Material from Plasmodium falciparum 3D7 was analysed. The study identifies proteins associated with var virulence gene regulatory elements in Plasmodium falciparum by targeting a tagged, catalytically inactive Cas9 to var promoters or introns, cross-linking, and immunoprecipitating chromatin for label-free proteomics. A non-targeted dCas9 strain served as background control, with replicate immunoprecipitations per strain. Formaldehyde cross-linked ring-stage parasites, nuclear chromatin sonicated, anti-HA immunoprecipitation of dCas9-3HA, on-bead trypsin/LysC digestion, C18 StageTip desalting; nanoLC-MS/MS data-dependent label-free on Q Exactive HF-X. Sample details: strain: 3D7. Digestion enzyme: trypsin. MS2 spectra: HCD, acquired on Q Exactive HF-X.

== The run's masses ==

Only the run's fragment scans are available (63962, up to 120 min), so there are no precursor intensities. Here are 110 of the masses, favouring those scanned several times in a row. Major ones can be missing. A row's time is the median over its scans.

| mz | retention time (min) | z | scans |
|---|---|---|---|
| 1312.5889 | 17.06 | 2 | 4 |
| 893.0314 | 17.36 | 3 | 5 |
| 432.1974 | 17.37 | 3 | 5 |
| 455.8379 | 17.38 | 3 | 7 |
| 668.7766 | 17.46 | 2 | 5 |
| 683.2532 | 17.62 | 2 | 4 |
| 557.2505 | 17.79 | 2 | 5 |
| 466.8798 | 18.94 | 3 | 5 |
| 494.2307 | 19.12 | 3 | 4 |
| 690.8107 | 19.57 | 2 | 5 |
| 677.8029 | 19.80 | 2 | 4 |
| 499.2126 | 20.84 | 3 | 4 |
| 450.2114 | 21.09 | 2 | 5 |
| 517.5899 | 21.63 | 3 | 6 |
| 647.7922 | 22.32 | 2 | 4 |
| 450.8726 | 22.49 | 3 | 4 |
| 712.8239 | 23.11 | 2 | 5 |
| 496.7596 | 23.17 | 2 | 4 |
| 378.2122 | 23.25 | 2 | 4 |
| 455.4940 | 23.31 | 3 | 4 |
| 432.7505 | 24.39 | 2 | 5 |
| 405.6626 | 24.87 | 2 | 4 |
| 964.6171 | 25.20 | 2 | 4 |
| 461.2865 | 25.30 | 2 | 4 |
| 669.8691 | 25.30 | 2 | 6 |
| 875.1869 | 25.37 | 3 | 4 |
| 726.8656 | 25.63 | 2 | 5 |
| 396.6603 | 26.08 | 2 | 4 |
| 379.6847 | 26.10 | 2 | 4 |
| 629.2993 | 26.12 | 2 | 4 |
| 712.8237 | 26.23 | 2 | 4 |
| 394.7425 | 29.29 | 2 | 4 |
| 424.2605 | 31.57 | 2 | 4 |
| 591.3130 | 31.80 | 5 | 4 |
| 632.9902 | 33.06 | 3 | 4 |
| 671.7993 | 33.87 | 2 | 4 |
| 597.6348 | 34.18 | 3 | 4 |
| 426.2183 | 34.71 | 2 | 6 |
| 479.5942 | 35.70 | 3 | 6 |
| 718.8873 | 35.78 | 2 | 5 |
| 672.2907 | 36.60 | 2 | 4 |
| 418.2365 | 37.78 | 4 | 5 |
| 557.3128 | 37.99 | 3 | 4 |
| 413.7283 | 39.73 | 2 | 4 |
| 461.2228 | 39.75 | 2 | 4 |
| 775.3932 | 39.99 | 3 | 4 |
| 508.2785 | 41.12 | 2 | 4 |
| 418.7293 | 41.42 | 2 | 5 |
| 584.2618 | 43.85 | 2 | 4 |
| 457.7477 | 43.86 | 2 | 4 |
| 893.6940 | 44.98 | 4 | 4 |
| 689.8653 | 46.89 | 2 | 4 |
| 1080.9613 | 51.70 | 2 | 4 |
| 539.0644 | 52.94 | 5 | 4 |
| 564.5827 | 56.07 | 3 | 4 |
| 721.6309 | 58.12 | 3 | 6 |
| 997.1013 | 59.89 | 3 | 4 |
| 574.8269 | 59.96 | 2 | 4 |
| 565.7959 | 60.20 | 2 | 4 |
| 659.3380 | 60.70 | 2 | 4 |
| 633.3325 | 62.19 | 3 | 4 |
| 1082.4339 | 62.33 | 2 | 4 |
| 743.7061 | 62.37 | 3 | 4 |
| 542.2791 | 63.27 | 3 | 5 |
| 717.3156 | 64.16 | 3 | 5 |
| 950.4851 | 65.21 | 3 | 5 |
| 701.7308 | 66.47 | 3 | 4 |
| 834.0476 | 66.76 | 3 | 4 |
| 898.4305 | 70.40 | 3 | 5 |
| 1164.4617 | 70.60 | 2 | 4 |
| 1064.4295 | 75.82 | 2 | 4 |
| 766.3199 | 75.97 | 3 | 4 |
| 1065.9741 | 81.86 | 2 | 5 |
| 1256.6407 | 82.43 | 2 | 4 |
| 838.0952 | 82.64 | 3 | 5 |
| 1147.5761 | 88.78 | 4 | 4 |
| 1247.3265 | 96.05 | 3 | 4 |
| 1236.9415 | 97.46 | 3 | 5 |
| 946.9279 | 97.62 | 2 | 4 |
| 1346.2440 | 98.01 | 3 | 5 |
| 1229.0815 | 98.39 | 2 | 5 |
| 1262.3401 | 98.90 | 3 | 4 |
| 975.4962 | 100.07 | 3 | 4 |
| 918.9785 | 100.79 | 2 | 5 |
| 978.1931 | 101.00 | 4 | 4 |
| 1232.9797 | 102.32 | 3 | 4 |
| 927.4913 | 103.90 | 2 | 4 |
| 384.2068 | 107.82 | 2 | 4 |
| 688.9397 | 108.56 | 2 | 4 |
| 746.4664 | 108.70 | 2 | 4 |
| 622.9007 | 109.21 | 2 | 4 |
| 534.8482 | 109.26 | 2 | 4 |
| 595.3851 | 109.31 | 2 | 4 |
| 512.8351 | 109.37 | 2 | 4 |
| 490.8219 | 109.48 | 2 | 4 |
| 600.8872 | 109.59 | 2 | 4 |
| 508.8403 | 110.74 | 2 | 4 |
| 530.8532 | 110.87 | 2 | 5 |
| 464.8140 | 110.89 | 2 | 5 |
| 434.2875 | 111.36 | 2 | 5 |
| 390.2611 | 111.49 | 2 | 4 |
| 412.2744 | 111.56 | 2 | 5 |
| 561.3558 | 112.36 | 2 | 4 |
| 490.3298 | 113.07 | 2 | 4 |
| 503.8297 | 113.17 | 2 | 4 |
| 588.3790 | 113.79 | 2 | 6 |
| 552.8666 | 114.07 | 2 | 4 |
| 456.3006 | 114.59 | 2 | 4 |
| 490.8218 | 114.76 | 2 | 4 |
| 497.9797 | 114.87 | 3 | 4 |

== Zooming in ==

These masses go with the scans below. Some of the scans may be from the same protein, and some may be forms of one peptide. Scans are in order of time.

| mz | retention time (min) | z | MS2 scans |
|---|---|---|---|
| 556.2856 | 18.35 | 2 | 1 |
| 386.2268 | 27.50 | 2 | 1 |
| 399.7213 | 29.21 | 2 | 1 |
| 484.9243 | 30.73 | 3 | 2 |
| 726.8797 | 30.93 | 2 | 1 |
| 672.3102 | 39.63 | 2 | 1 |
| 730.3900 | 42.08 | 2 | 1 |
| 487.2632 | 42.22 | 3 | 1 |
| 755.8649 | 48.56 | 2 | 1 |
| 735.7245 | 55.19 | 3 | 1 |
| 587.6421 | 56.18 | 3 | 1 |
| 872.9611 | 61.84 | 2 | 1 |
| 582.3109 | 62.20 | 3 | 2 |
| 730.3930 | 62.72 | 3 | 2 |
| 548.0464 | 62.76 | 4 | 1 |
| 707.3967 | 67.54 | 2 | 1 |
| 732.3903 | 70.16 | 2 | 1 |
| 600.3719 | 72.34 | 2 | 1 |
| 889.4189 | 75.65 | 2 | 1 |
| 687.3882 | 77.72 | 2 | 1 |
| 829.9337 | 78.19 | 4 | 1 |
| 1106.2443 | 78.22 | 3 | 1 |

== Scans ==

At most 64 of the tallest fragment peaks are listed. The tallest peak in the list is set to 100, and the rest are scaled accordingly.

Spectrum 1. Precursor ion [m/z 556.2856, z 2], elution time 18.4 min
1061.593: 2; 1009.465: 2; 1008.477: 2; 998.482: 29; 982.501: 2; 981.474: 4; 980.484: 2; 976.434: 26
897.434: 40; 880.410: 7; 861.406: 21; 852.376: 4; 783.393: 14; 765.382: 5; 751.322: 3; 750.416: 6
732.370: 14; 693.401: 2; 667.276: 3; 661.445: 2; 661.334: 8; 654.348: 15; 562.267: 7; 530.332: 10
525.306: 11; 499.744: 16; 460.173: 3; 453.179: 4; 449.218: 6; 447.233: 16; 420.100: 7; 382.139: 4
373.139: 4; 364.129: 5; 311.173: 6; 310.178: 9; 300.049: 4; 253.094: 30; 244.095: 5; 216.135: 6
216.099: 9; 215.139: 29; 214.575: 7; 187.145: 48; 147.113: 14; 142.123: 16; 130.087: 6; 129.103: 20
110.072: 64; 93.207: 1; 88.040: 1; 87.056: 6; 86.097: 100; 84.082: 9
Peak assignments: 84.082 immonium K-NH3, 86.097 immonium L/I, 87.056 immonium N, 129.103 y1-H2O, 130.087 y1-NH3, 147.113 y1, 187.145 a2, 215.139 b2, 216.099 internal TN, 216.135 internal SK, 244.095 internal NE, 310.178 y2, 311.173 b3-H2O, 373.139 internal NEE, 449.218 y7++, 499.744 y8++, 525.306 y4, 654.348 y5, 765.382 y6-H2O, 783.393 y6, 880.410 y7-NH3, 897.434 y7, 998.482 y8
Putative peptide: ITNEESKYK (firm, 99%)

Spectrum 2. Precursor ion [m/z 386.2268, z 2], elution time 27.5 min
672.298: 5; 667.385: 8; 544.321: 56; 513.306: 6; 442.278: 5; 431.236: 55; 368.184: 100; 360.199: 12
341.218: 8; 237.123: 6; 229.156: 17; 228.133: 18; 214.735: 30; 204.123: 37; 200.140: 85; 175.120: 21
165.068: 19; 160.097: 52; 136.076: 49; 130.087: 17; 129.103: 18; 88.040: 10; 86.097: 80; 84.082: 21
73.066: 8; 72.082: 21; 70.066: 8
Peak assignments: 86.097 immonium L/I, 175.120 y1, 200.140 a2, 228.133 b2, 341.218 b3, 360.199 y3, 431.236 y4, 544.321 y5
Putative peptide: NLLAGQR (fair, 75%)

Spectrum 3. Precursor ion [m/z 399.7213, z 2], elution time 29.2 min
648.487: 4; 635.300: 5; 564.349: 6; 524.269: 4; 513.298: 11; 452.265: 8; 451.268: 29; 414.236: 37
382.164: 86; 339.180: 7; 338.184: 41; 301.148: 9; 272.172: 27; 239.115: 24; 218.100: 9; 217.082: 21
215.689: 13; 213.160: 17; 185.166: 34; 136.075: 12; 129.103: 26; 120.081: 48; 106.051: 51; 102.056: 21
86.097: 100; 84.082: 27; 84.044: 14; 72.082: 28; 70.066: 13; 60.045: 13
Peak assignments: 60.045 immonium S, 72.082 immonium V, 84.044 immonium E-H2O, 86.097 immonium L/I, 102.056 immonium E, 106.051 y1, 185.166 internal VI-CO, 213.160 internal VI, 217.082 y2-H2O, 239.115 b2, 338.184 b3, 451.268 b4, 564.349 b5
Putative peptide: THVIIES (firm, 98%)

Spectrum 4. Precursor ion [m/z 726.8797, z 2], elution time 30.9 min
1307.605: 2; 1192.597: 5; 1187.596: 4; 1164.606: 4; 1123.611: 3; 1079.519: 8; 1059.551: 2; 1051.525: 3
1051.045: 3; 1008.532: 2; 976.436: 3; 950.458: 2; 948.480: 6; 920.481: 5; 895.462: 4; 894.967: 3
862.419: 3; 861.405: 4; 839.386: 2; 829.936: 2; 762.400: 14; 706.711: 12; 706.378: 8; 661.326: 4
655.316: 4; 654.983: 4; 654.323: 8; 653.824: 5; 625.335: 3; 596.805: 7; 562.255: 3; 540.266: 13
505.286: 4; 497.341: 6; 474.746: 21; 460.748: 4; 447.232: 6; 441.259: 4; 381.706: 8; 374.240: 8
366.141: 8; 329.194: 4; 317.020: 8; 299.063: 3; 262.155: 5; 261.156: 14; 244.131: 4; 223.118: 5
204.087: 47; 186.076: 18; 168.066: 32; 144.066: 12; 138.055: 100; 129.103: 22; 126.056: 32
Peak assignments: 129.103 y1-H2O, 244.131 y2-NH3, 261.156 y2, 374.240 y3, 381.706 b7++, 441.259 b4, 474.746 b8++, 505.286 y4, 540.266 b9++, 596.805 b10++, 625.335 b6, 653.824 b11++, 762.400 b7, 920.481 a8, 948.480 b8, 1051.525 a9, 1079.519 b9, 1164.606 a10, 1192.597 b10
Putative peptide: RVNAPSHWMLNK (firm, 99%)

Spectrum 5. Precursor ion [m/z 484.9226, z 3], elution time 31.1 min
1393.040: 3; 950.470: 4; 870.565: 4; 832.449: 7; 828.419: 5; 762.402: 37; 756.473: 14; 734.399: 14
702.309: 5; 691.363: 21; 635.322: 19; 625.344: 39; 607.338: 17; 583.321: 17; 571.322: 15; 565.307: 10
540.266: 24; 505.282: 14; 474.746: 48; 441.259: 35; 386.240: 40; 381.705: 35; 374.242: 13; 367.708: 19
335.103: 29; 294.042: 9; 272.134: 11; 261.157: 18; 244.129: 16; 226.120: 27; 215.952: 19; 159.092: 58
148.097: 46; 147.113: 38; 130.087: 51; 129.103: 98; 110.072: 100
Same neutral mass as scan 4, at another charge and at about the same time. Recurring here: scan 4's b6, b7, b7++, b8++, b9++, y2, y3 and y4.
Peak assignments: 110.072 immonium H, 129.103 y1-H2O, 130.087 y1-NH3, 147.113 y1, 159.092 immonium W, 244.129 y2-NH3, 261.157 y2, 374.242 y3, 381.705 b7++, 441.259 b4, 474.746 b8++, 505.282 y4, 540.266 b9++, 607.338 b6-H2O, 625.344 b6, 691.363 y5, 762.402 b7, 828.419 y6
Putative peptide: RVNAPSHWMLNK (firm, 99%)

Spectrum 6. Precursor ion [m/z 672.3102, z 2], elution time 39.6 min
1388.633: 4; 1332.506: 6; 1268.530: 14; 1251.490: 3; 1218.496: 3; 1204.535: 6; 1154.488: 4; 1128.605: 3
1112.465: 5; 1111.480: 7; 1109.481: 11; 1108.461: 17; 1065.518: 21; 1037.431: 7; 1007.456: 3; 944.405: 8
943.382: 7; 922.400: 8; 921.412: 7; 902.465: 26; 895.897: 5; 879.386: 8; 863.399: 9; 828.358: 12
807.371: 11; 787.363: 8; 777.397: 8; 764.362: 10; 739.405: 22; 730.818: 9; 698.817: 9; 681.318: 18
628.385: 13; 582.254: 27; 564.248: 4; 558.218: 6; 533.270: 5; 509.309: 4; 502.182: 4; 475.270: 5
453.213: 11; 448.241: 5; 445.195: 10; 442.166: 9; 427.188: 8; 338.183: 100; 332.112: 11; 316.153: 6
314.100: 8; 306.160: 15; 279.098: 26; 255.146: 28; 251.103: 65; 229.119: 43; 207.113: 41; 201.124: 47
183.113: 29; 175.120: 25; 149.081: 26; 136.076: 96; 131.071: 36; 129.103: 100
Peak assignments: 129.103 y1-H2O, 136.076 immonium Y, 251.103 a2, 279.098 b2, 442.166 b3, 509.309 y4, 533.270 y8++, 739.405 y6, 902.465 y7, 1065.518 y8
Putative peptide: DYYYTESFKK (good, 90%)

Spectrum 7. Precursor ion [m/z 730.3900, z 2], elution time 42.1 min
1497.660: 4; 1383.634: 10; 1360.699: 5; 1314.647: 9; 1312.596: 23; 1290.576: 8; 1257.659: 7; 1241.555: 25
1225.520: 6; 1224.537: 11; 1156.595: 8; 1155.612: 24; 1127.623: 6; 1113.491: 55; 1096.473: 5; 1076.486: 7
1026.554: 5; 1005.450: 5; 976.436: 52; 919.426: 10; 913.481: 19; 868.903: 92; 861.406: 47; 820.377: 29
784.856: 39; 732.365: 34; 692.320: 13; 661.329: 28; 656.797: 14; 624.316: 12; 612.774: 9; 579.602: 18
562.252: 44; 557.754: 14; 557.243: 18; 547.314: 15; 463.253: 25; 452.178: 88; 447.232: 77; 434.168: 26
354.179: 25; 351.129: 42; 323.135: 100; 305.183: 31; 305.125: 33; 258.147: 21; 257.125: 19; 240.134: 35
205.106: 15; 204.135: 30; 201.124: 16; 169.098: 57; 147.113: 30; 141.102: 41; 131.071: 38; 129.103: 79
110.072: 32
Peak assignments: 129.103 y1-H2O, 147.113 y1, 204.135 y2, 305.183 y3, 547.314 y5, 913.481 b8, 1026.554 b9, 1155.612 b10, 1360.699 y12
Putative peptide: VNDTVRLDLETGK (good, 90%)

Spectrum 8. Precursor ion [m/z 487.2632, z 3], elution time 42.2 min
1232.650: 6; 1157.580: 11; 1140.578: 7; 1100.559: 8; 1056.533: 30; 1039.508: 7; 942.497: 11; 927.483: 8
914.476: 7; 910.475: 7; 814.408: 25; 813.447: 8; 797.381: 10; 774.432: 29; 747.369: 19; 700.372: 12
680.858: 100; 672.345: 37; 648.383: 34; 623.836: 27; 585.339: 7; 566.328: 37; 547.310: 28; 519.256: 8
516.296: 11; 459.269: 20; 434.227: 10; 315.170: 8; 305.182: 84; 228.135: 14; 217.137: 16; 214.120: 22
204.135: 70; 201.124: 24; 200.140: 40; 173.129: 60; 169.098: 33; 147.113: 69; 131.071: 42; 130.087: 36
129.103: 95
The same neutral mass as scan 7, in a different charge state and at about the same time. Shared peaks include scan 7's y1, y2, y3 and y5.
Peak assignments: 129.103 y1-H2O, 130.087 y1-NH3, 147.113 y1, 173.129 internal TV-CO, 201.124 internal TV, 204.135 y2, 214.120 b2, 305.182 y3, 434.227 y4, 547.310 y5, 566.328 y10++, 623.836 y11++, 672.345 y12-NH3++, 680.858 y12++
Putative peptide: VNDTVRLDLETGK (firm, 99%)

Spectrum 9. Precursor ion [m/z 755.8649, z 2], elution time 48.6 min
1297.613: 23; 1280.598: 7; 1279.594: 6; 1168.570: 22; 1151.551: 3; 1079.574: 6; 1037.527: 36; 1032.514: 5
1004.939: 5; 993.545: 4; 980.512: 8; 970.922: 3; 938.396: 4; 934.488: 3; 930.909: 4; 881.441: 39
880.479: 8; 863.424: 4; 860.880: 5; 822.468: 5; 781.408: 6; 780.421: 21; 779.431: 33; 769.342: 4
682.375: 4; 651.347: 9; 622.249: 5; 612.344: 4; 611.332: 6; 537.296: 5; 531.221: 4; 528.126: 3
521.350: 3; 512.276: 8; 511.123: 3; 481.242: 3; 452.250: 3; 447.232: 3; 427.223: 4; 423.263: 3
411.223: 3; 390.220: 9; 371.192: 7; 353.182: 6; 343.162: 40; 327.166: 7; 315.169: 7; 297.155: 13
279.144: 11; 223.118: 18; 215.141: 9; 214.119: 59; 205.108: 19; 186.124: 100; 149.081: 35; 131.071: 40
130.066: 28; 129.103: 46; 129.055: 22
Peak assignments: 129.103 y1-H2O, 186.124 a2, 214.119 b2, 315.169 a3, 343.162 b3, 423.263 y3, 531.221 b5, 651.347 y5, 863.424 y7-H2O, 881.441 y7, 980.512 y8, 1037.527 y9, 1151.551 y10-NH3, 1168.570 y10, 1279.594 y11-H2O, 1280.598 y11-H2O isotope, 1297.613 y11
Putative peptide: NVEMGVTENNYIK (firm, 99%)

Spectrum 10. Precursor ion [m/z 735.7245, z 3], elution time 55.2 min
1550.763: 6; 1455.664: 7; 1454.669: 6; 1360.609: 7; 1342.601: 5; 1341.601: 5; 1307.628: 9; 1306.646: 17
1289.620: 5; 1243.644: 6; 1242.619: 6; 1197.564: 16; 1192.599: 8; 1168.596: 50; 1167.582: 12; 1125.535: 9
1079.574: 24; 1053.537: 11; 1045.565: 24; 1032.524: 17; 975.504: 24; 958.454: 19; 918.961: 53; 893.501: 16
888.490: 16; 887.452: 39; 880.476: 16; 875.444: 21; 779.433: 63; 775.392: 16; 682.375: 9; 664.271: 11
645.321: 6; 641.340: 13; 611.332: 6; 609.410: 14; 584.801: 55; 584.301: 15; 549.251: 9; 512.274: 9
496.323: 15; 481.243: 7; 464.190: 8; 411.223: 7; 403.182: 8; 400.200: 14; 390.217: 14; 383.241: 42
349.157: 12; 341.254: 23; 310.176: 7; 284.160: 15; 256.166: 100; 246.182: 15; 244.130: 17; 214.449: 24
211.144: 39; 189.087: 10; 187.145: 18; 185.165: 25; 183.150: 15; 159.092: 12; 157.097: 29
Peak assignments: 157.097 b2, 246.182 y2, 256.166 b3, 383.241 y3, 403.182 internal SSID, 496.323 y4, 609.410 y5, 645.321 y11-NH3++, 775.392 y13++, 875.444 y15++, 918.961 y16++, 975.504 y17++, 1045.565 y9, 1053.537 y19++, 1192.599 y10, 1289.620 y11-NH3, 1306.646 y11
Putative peptide: VGVISSIDKNM(ox)GTYDIIHVK (firm, 99%)

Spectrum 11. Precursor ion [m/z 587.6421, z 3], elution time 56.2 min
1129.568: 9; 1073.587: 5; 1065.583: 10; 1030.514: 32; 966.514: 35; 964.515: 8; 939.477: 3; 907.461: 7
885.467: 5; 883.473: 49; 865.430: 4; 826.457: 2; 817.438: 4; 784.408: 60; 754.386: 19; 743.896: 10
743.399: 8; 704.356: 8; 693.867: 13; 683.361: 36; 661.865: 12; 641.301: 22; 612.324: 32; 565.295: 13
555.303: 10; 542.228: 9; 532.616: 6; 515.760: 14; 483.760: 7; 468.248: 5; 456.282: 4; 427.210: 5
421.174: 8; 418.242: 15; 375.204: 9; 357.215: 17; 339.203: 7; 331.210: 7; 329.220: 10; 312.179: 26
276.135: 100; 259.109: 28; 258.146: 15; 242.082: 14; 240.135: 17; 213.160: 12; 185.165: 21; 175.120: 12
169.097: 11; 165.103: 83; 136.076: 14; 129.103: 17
Peak assignments: 175.120 y1, 185.165 internal LV-CO, 213.160 internal LV, 240.135 internal GSL-H2O, 258.146 internal GSL, 259.109 b2-NH3, 276.135 b2, 331.210 y3, 357.215 internal VGSL, 375.204 b3, 418.242 y4, 483.760 y10-CH4SO++, 515.760 y10++, 555.303 y5, 565.295 y11++, 612.324 y6, 661.865 y14-CH4SO++, 683.361 y7, 693.867 y14++, 743.399 y15++, 743.896 y15++ isotope, 784.408 y8, 883.473 y9, 966.514 y10-CH4SO, 1030.514 y10, 1065.583 y11-CH4SO
Putative peptide: FQVGSLVM(ox)VTAGHSVGR (firm, 99%)

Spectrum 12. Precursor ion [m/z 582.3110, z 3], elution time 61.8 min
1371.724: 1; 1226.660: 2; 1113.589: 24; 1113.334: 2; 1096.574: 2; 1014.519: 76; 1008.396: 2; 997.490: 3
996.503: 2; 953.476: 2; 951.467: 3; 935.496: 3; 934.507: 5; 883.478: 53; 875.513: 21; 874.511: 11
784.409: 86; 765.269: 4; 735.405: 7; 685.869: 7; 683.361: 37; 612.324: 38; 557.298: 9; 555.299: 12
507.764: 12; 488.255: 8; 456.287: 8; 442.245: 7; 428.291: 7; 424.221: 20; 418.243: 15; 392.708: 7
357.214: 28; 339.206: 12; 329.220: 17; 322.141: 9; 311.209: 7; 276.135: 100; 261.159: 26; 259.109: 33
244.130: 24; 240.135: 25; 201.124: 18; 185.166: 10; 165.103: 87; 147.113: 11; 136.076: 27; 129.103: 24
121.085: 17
Against scan 11, this peptide measures about 15.99 Da lighter. Shared peaks include that scan's b2, y4, y5, y6, y7, y8 and y9. Shifted by that mass, divided by the ion's charge: that scan's y10 to 1014.519, y10++ to 507.764, y11++ to 557.298, y14++ to 685.869, y15++ to 735.405.
Peak assignments: 201.124 internal SL, 244.130 internal VGS, 259.109 b2-NH3, 276.135 b2, 357.214 internal VGSL, 392.708 y8++, 418.243 y4, 442.245 y9++, 507.764 y10++, 555.299 y5, 557.298 y11++, 612.324 y6, 683.361 y7, 685.869 y14++, 735.405 y15++, 784.409 y8, 883.478 y9, 996.503 y10-H2O, 997.490 y10-NH3, 1014.519 y10, 1113.589 y11
Putative peptide: FQVGSLVMVTAGHSVGR (firm, 99%)

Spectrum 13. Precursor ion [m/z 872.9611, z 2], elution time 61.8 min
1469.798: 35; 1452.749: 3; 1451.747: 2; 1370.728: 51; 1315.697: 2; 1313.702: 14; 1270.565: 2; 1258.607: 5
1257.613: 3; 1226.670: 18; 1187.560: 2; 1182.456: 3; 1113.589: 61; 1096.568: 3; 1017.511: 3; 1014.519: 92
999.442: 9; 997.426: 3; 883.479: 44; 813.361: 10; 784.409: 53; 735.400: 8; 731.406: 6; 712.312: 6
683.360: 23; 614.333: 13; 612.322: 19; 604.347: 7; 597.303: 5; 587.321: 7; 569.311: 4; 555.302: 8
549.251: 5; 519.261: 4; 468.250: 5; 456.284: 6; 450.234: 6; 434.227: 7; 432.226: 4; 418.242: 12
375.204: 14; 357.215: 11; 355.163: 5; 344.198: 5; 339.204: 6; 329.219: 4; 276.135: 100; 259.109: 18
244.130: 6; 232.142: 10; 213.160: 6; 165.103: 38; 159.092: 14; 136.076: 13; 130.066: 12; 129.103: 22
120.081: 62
The same neutral mass as scan 12, in a different charge state and at about the same time. Recurring here: that scan's y5, y6, y7, y8, y9, y10, y11 and y15++.
Peak assignments: 120.081 immonium F, 213.160 internal LV, 232.142 y2, 244.130 internal VGS, 259.109 b2-NH3, 276.135 b2, 357.215 internal VGSL, 375.204 b3, 418.242 y4, 432.226 b4, 519.261 b5, 555.302 y5, 612.322 y6, 614.333 b6-H2O, 683.360 y7, 731.406 b7, 735.400 y15++, 784.409 y8, 883.479 y9, 1014.519 y10, 1096.568 y11-NH3, 1113.589 y11, 1226.670 y12, 1313.702 y13, 1370.728 y14, 1469.798 y15
Putative peptide: FQVGSLVMVTAGHSVGR (firm, 99%)

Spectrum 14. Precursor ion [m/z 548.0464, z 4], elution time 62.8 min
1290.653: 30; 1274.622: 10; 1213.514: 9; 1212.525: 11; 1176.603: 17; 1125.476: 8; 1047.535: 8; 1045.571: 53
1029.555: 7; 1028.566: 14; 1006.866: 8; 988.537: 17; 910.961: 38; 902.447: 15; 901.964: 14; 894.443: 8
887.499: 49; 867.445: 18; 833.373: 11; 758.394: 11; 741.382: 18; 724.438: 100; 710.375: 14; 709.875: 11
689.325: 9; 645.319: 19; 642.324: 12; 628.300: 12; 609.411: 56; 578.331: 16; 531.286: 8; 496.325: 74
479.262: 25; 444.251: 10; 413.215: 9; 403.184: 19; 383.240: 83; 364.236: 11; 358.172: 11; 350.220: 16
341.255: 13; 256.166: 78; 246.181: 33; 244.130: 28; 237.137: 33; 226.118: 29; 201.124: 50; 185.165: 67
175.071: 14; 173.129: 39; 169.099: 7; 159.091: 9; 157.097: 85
Against scan 10, this peptide measures about 16.00 Da lighter. Shared peaks include that scan's b2, b3, y2, y3, y4, y5 and y9. Shifted by that mass, divided by the ion's charge: that scan's y10 to 1176.603, y11 to 1290.653, y15++ to 867.445, y16++ to 910.961.
Peak assignments: 157.097 b2, 173.129 internal IS-CO, 175.071 internal SS, 201.124 internal IS, 237.137 internal HV, 244.130 internal DK, 246.181 y2, 256.166 b3, 350.220 internal IHV, 358.172 internal DKN, 364.236 internal IIH, 383.240 y3, 403.184 internal SSID, 444.251 y7++, 479.262 internal DIIH, 496.325 y4, 609.411 y5, 709.875 y12++, 710.375 y12++ isotope, 724.438 y6, 758.394 y13-H2O++, 867.445 y15++, 887.499 y7, 901.964 y16-H2O++, 902.447 y16-NH3++, 910.961 y16++, 988.537 y8, 1045.571 y9, 1176.603 y10, 1290.653 y11
Putative peptide: VGVISSIDKNMGTYDIIHVK (firm, 99%)

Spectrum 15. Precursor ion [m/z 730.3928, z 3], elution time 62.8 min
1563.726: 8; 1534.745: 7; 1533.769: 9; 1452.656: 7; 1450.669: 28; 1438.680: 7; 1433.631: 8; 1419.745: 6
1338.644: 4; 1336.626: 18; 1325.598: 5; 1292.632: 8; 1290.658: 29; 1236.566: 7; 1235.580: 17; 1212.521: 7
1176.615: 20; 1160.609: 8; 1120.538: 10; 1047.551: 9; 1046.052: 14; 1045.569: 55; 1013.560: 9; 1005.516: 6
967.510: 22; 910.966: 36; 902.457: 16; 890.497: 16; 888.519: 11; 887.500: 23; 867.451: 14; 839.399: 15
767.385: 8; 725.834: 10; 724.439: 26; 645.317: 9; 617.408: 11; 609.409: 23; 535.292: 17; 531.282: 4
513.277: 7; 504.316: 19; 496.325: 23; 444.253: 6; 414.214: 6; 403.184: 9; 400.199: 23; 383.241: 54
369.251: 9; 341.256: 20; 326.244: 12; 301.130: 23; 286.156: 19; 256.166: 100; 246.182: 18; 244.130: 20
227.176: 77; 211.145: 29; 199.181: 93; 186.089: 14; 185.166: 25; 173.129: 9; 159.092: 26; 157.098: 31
Same neutral mass as scan 14, at another charge and at about the same time. Recurring here: that scan's y6, y7, y7++, y9, y10, y11, y15++ and y16++.
Peak assignments: 157.098 b2, 199.181 internal II-CO, 227.176 internal II, 244.130 internal DK, 246.182 y2, 256.166 b3, 341.256 a4, 369.251 b4, 383.241 y3, 403.184 internal SSID, 444.253 y7++, 496.325 y4, 609.409 y5, 724.439 y6, 767.385 y13++, 867.451 y15++, 887.500 y7, 902.457 y16-NH3++, 910.966 y16++, 967.510 y17++, 1013.560 b10, 1045.569 y9, 1176.615 y10, 1290.658 y11, 1533.769 y13, 1563.726 b15-NH3
Putative peptide: VGVISSIDKNMGTYDIIHVK (firm, 99%)

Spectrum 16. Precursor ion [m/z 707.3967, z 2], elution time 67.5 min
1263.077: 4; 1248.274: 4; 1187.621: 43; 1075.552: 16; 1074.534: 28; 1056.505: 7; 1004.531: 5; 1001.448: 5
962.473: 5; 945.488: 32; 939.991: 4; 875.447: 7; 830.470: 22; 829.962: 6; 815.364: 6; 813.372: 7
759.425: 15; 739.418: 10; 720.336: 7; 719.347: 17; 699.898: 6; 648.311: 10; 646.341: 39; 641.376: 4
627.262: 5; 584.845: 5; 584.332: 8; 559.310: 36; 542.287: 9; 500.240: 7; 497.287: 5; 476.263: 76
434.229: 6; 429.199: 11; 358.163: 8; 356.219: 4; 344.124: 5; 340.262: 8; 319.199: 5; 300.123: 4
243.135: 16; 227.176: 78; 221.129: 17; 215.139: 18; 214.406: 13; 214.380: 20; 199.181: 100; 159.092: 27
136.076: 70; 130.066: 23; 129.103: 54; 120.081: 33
Peak assignments: 129.103 y1-H2O, 199.181 a2, 215.139 internal IE-CO, 227.176 b2, 243.135 internal IE, 340.262 b3, 356.219 internal IIE, 358.163 internal IED, 429.199 internal IEDA, 542.287 y5-NH3, 559.310 y5, 584.332 b5, 646.341 y6, 759.425 y7, 830.470 y8, 945.488 y9, 1074.534 y10, 1187.621 y11
Putative peptide: IIIEDAISPSDLK (firm, 99%)

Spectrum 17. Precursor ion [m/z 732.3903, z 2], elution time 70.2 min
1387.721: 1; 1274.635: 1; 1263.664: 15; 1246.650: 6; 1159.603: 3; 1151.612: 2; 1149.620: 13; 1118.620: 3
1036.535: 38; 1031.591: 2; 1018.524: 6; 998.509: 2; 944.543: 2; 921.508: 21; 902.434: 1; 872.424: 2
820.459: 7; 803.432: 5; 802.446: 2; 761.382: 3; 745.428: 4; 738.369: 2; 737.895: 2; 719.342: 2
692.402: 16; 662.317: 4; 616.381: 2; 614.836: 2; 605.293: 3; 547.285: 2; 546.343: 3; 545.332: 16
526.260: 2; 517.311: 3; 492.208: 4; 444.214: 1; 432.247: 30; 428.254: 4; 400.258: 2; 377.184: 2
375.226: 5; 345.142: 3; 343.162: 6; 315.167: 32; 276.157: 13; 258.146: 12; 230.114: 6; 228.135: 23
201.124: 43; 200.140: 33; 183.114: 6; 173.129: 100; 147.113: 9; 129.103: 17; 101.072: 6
Peak assignments: 101.072 immonium Q, 129.103 y1-H2O, 147.113 y1, 173.129 a2, 183.114 b2-H2O, 200.140 internal LN-CO, 201.124 b2, 228.135 internal LN, 230.114 internal TQ, 258.146 y2-H2O, 276.157 y2, 315.167 b3, 343.162 internal NLD, 345.142 internal DTQ, 375.226 y3, 377.184 internal TQF, 400.258 a4, 428.254 b4, 432.247 y4, 444.214 internal NLDT, 492.208 internal DTQF, 545.332 y5, 692.402 y6, 802.446 y7-H2O, 803.432 y7-NH3, 820.459 y7, 902.434 b8-NH3, 921.508 y8, 1018.524 y9-H2O, 1036.535 y9, 1149.620 y10, 1263.664 y11
Putative peptide: SLNLDTQFLGVEK (firm, 99%)

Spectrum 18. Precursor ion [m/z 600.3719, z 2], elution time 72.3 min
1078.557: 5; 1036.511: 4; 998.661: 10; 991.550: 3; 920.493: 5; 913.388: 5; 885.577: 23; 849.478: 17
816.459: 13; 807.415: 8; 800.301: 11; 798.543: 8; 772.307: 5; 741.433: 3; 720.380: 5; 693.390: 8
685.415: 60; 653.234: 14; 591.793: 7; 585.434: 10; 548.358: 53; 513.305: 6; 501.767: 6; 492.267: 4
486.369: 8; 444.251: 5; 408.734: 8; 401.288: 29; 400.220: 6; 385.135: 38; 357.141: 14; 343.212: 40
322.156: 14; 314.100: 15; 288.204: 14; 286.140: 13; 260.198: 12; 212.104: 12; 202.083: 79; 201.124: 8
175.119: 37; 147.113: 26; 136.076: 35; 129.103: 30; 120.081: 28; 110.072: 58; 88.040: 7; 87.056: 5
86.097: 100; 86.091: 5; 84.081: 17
Peak assignments: 84.081 immonium K-NH3, 86.097 immonium L/I, 87.056 immonium N, 129.103 y1-H2O, 147.113 y1, 202.083 b2, 260.198 y2, 400.220 internal SNVV, 486.369 y4, 585.434 y5, 798.543 y7, 885.577 y8, 998.661 y9
Putative peptide: SNLSNVVLLLK (firm, 99%)

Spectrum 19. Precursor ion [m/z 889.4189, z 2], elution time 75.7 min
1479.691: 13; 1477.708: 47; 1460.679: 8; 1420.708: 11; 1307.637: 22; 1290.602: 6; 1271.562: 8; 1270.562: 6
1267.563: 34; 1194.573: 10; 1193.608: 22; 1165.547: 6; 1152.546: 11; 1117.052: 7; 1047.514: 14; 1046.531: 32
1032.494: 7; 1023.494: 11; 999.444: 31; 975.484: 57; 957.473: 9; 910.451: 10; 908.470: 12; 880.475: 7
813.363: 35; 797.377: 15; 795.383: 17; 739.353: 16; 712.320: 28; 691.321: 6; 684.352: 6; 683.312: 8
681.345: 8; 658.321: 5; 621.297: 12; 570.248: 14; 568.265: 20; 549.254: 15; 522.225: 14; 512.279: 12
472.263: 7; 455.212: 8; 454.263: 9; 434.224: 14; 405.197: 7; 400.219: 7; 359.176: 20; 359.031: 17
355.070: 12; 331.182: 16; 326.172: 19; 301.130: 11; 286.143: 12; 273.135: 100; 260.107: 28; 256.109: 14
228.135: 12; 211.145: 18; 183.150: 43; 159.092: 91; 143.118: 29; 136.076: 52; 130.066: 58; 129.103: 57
Peak assignments: 129.103 y1-H2O, 136.076 immonium Y, 159.092 immonium W, 273.135 a2, 301.130 b2, 326.172 internal PID, 405.197 y3, 455.212 internal PIDE, 568.265 y4, 681.345 y5, 739.353 y12++, 795.383 y6, 908.470 y7, 1023.494 y8, 1152.546 y9, 1267.563 y10, 1460.679 y12-NH3, 1477.708 y12
Putative peptide: NWPIDEDINIYEEK (firm, 99%)

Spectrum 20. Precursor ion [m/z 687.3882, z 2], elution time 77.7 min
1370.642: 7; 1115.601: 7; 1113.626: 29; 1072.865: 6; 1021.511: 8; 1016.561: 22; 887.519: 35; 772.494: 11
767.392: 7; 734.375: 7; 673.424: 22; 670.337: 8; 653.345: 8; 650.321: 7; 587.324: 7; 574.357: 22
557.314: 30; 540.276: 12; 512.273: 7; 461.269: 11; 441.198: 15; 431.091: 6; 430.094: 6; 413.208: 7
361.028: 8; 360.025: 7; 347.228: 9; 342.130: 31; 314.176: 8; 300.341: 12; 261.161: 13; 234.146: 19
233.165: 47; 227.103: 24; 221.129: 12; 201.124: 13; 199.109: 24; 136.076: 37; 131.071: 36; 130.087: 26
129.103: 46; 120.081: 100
Peak assignments: 120.081 immonium F, 129.103 y1-H2O, 130.087 y1-NH3, 199.109 internal PE-CO, 201.124 internal IS, 227.103 internal PE, 233.165 a2, 234.146 y2, 261.161 b2, 342.130 internal PED, 347.228 y3, 441.198 internal PEDV, 461.269 y4, 557.314 y10++, 574.357 y5, 673.424 y6, 772.494 y7, 887.519 y8, 1016.561 y9, 1113.626 y10
Putative peptide: IFPEDVVINISK (firm, 99%)

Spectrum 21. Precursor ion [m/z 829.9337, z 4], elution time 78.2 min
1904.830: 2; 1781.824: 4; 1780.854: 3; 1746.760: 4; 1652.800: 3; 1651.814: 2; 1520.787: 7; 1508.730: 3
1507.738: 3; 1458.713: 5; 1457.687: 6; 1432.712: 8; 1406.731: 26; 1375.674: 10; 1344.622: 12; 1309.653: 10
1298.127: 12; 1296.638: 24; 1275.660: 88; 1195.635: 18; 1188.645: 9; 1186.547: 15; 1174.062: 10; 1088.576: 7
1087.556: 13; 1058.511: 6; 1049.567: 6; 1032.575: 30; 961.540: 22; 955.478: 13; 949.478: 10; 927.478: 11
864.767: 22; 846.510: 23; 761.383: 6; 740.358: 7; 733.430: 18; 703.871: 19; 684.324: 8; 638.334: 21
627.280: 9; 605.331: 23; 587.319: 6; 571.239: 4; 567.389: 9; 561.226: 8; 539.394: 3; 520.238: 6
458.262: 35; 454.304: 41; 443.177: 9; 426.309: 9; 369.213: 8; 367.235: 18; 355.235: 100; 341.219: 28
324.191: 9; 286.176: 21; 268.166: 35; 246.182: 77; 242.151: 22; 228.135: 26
Peak assignments: 228.135 internal QV, 242.151 internal IQ, 246.182 y2, 341.219 internal IQV, 355.235 b3, 369.213 internal LGTP, 426.309 a4, 443.177 internal PTED, 454.304 b4, 458.262 y4, 539.394 a5, 567.389 b5, 571.239 internal PTEDQ, 587.319 y5-H2O, 605.331 y5, 684.324 internal PTEDQL, 703.871 y12++, 733.430 y6, 846.510 y7, 864.767 y22+++, 961.540 y8, 1032.575 y9, 1195.635 y10, 1296.638 y22++, 1375.674 y24++, 1406.731 y12, 1520.787 y13, 1651.814 y14, 1780.854 y15
Putative peptide: IIQVLGTPTEDQLKEMNPNYADIKFPDVK (firm, 99%)

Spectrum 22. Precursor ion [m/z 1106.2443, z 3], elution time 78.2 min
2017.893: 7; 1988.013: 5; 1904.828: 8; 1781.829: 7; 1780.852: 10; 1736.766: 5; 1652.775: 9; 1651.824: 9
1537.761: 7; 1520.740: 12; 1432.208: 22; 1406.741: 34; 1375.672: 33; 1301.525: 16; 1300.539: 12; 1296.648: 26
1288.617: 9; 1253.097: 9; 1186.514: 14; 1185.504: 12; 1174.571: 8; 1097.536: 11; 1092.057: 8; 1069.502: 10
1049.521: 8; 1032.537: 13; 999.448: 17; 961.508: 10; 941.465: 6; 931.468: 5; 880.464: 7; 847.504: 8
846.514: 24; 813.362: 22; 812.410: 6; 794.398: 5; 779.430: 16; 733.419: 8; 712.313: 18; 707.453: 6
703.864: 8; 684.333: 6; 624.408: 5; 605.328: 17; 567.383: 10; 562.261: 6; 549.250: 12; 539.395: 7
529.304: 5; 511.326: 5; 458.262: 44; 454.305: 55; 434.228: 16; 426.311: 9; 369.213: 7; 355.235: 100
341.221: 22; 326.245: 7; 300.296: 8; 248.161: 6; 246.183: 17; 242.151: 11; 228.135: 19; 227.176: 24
Same neutral mass as scan 21, at another charge and at about the same time. Recurring here: scan 21's y6, y7, y12, y12++, y14, y15, y22++ and y24++.
Peak assignments: 227.176 b2, 228.135 internal QV, 242.151 internal IQ, 246.183 y2, 341.221 internal IQV, 355.235 b3, 369.213 internal LGTP, 426.311 a4, 454.305 b4, 458.262 y4, 539.395 a5, 567.383 b5, 605.328 y5, 624.408 b6, 703.864 y12++, 707.453 b7-H2O, 733.419 y6, 846.514 y7, 1296.648 y22++, 1375.672 y24++, 1406.741 y12, 1432.208 y25++, 1651.824 y14, 1780.852 y15
Putative peptide: IIQVLGTPTEDQLKEMNPNYADIKFPDVK (firm, 99%)

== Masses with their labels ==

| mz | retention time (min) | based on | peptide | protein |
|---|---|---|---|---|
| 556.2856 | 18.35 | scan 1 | ITNEESKYK | 40S ribosomal protein S4 (Q8IIU8) |
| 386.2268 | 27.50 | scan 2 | NLLAGQR (uncertain) | Glycogen synthase kinase 3 (O77344), if the peptide is right |
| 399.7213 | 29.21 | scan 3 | THVIIES | Glycogen synthase kinase 3 (O77344) |
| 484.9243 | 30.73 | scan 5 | RVNAPSHWMLNK | 40S ribosomal protein S4 (Q8IIU8) |
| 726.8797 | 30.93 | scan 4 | RVNAPSHWMLNK | 40S ribosomal protein S4 (Q8IIU8) |
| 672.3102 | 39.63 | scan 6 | DYYYTESFKK | Glycogen synthase kinase 3 (O77344) |
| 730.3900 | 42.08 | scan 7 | VNDTVRLDLETGK | 40S ribosomal protein S4 (Q8IIU8) |
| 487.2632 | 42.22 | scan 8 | VNDTVRLDLETGK | 40S ribosomal protein S4 (Q8IIU8) |
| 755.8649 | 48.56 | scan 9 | NVEMGVTENNYIK | Glideosome associated protein with multiple membrane spans 2 (Q8IFN1) |
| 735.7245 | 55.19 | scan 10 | VGVISSIDKNM(ox)GTYDIIHVK | 40S ribosomal protein S4 (Q8IIU8) |
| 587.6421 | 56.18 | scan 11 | FQVGSLVM(ox)VTAGHSVGR | 40S ribosomal protein S4 (Q8IIU8) |
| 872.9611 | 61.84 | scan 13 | FQVGSLVMVTAGHSVGR | 40S ribosomal protein S4 (Q8IIU8) |
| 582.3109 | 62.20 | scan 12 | FQVGSLVMVTAGHSVGR | 40S ribosomal protein S4 (Q8IIU8) |
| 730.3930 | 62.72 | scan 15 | VGVISSIDKNMGTYDIIHVK | 40S ribosomal protein S4 (Q8IIU8) |
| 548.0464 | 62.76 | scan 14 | VGVISSIDKNMGTYDIIHVK | 40S ribosomal protein S4 (Q8IIU8) |
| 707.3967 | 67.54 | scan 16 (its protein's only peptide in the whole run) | IIIEDAISPSDLK | Multiple RNA-binding domain-containing protein 1, putative (A0A144A1F1) (rests on one peptide) |
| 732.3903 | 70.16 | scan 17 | SLNLDTQFLGVEK | 60S ribosomal protein L5, putative (Q8ILL3) |
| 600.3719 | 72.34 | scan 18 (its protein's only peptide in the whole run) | SNLSNVVLLLK | RNA helicase (A0A5K1K9B8) (rests on one peptide) |
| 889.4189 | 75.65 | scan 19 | NWPIDEDINIYEEK | Glycogen synthase kinase 3 (O77344) |
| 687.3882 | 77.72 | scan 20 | IFPEDVVINISK | DNA topoisomerase 1 (Q8I3Z9) |
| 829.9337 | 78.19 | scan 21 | IIQVLGTPTEDQLKEMNPNYADIKFPDVK | Glycogen synthase kinase 3 (O77344) |
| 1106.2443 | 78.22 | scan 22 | IIQVLGTPTEDQLKEMNPNYADIKFPDVK | Glycogen synthase kinase 3 (O77344) |

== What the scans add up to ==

- Scans 1, 4, 5, 7, 8, 10, 11, 12, 13, 14 and 15: 5 peptides of 40S ribosomal protein S4 (PF3D7_1105400, Q8IIU8). These scans cover residues 11-22, 114-122, 156-168 and 175-211 of its 261 residues.
- Scans 3, 6, 19, 21 and 22: 4 peptides of Glycogen synthase kinase 3 (PF3D7_0312400, O77344). These scans cover residues 3-16, 125-134, 282-310 and 434-440 of its 440 residues. Scan 2 may belong here too.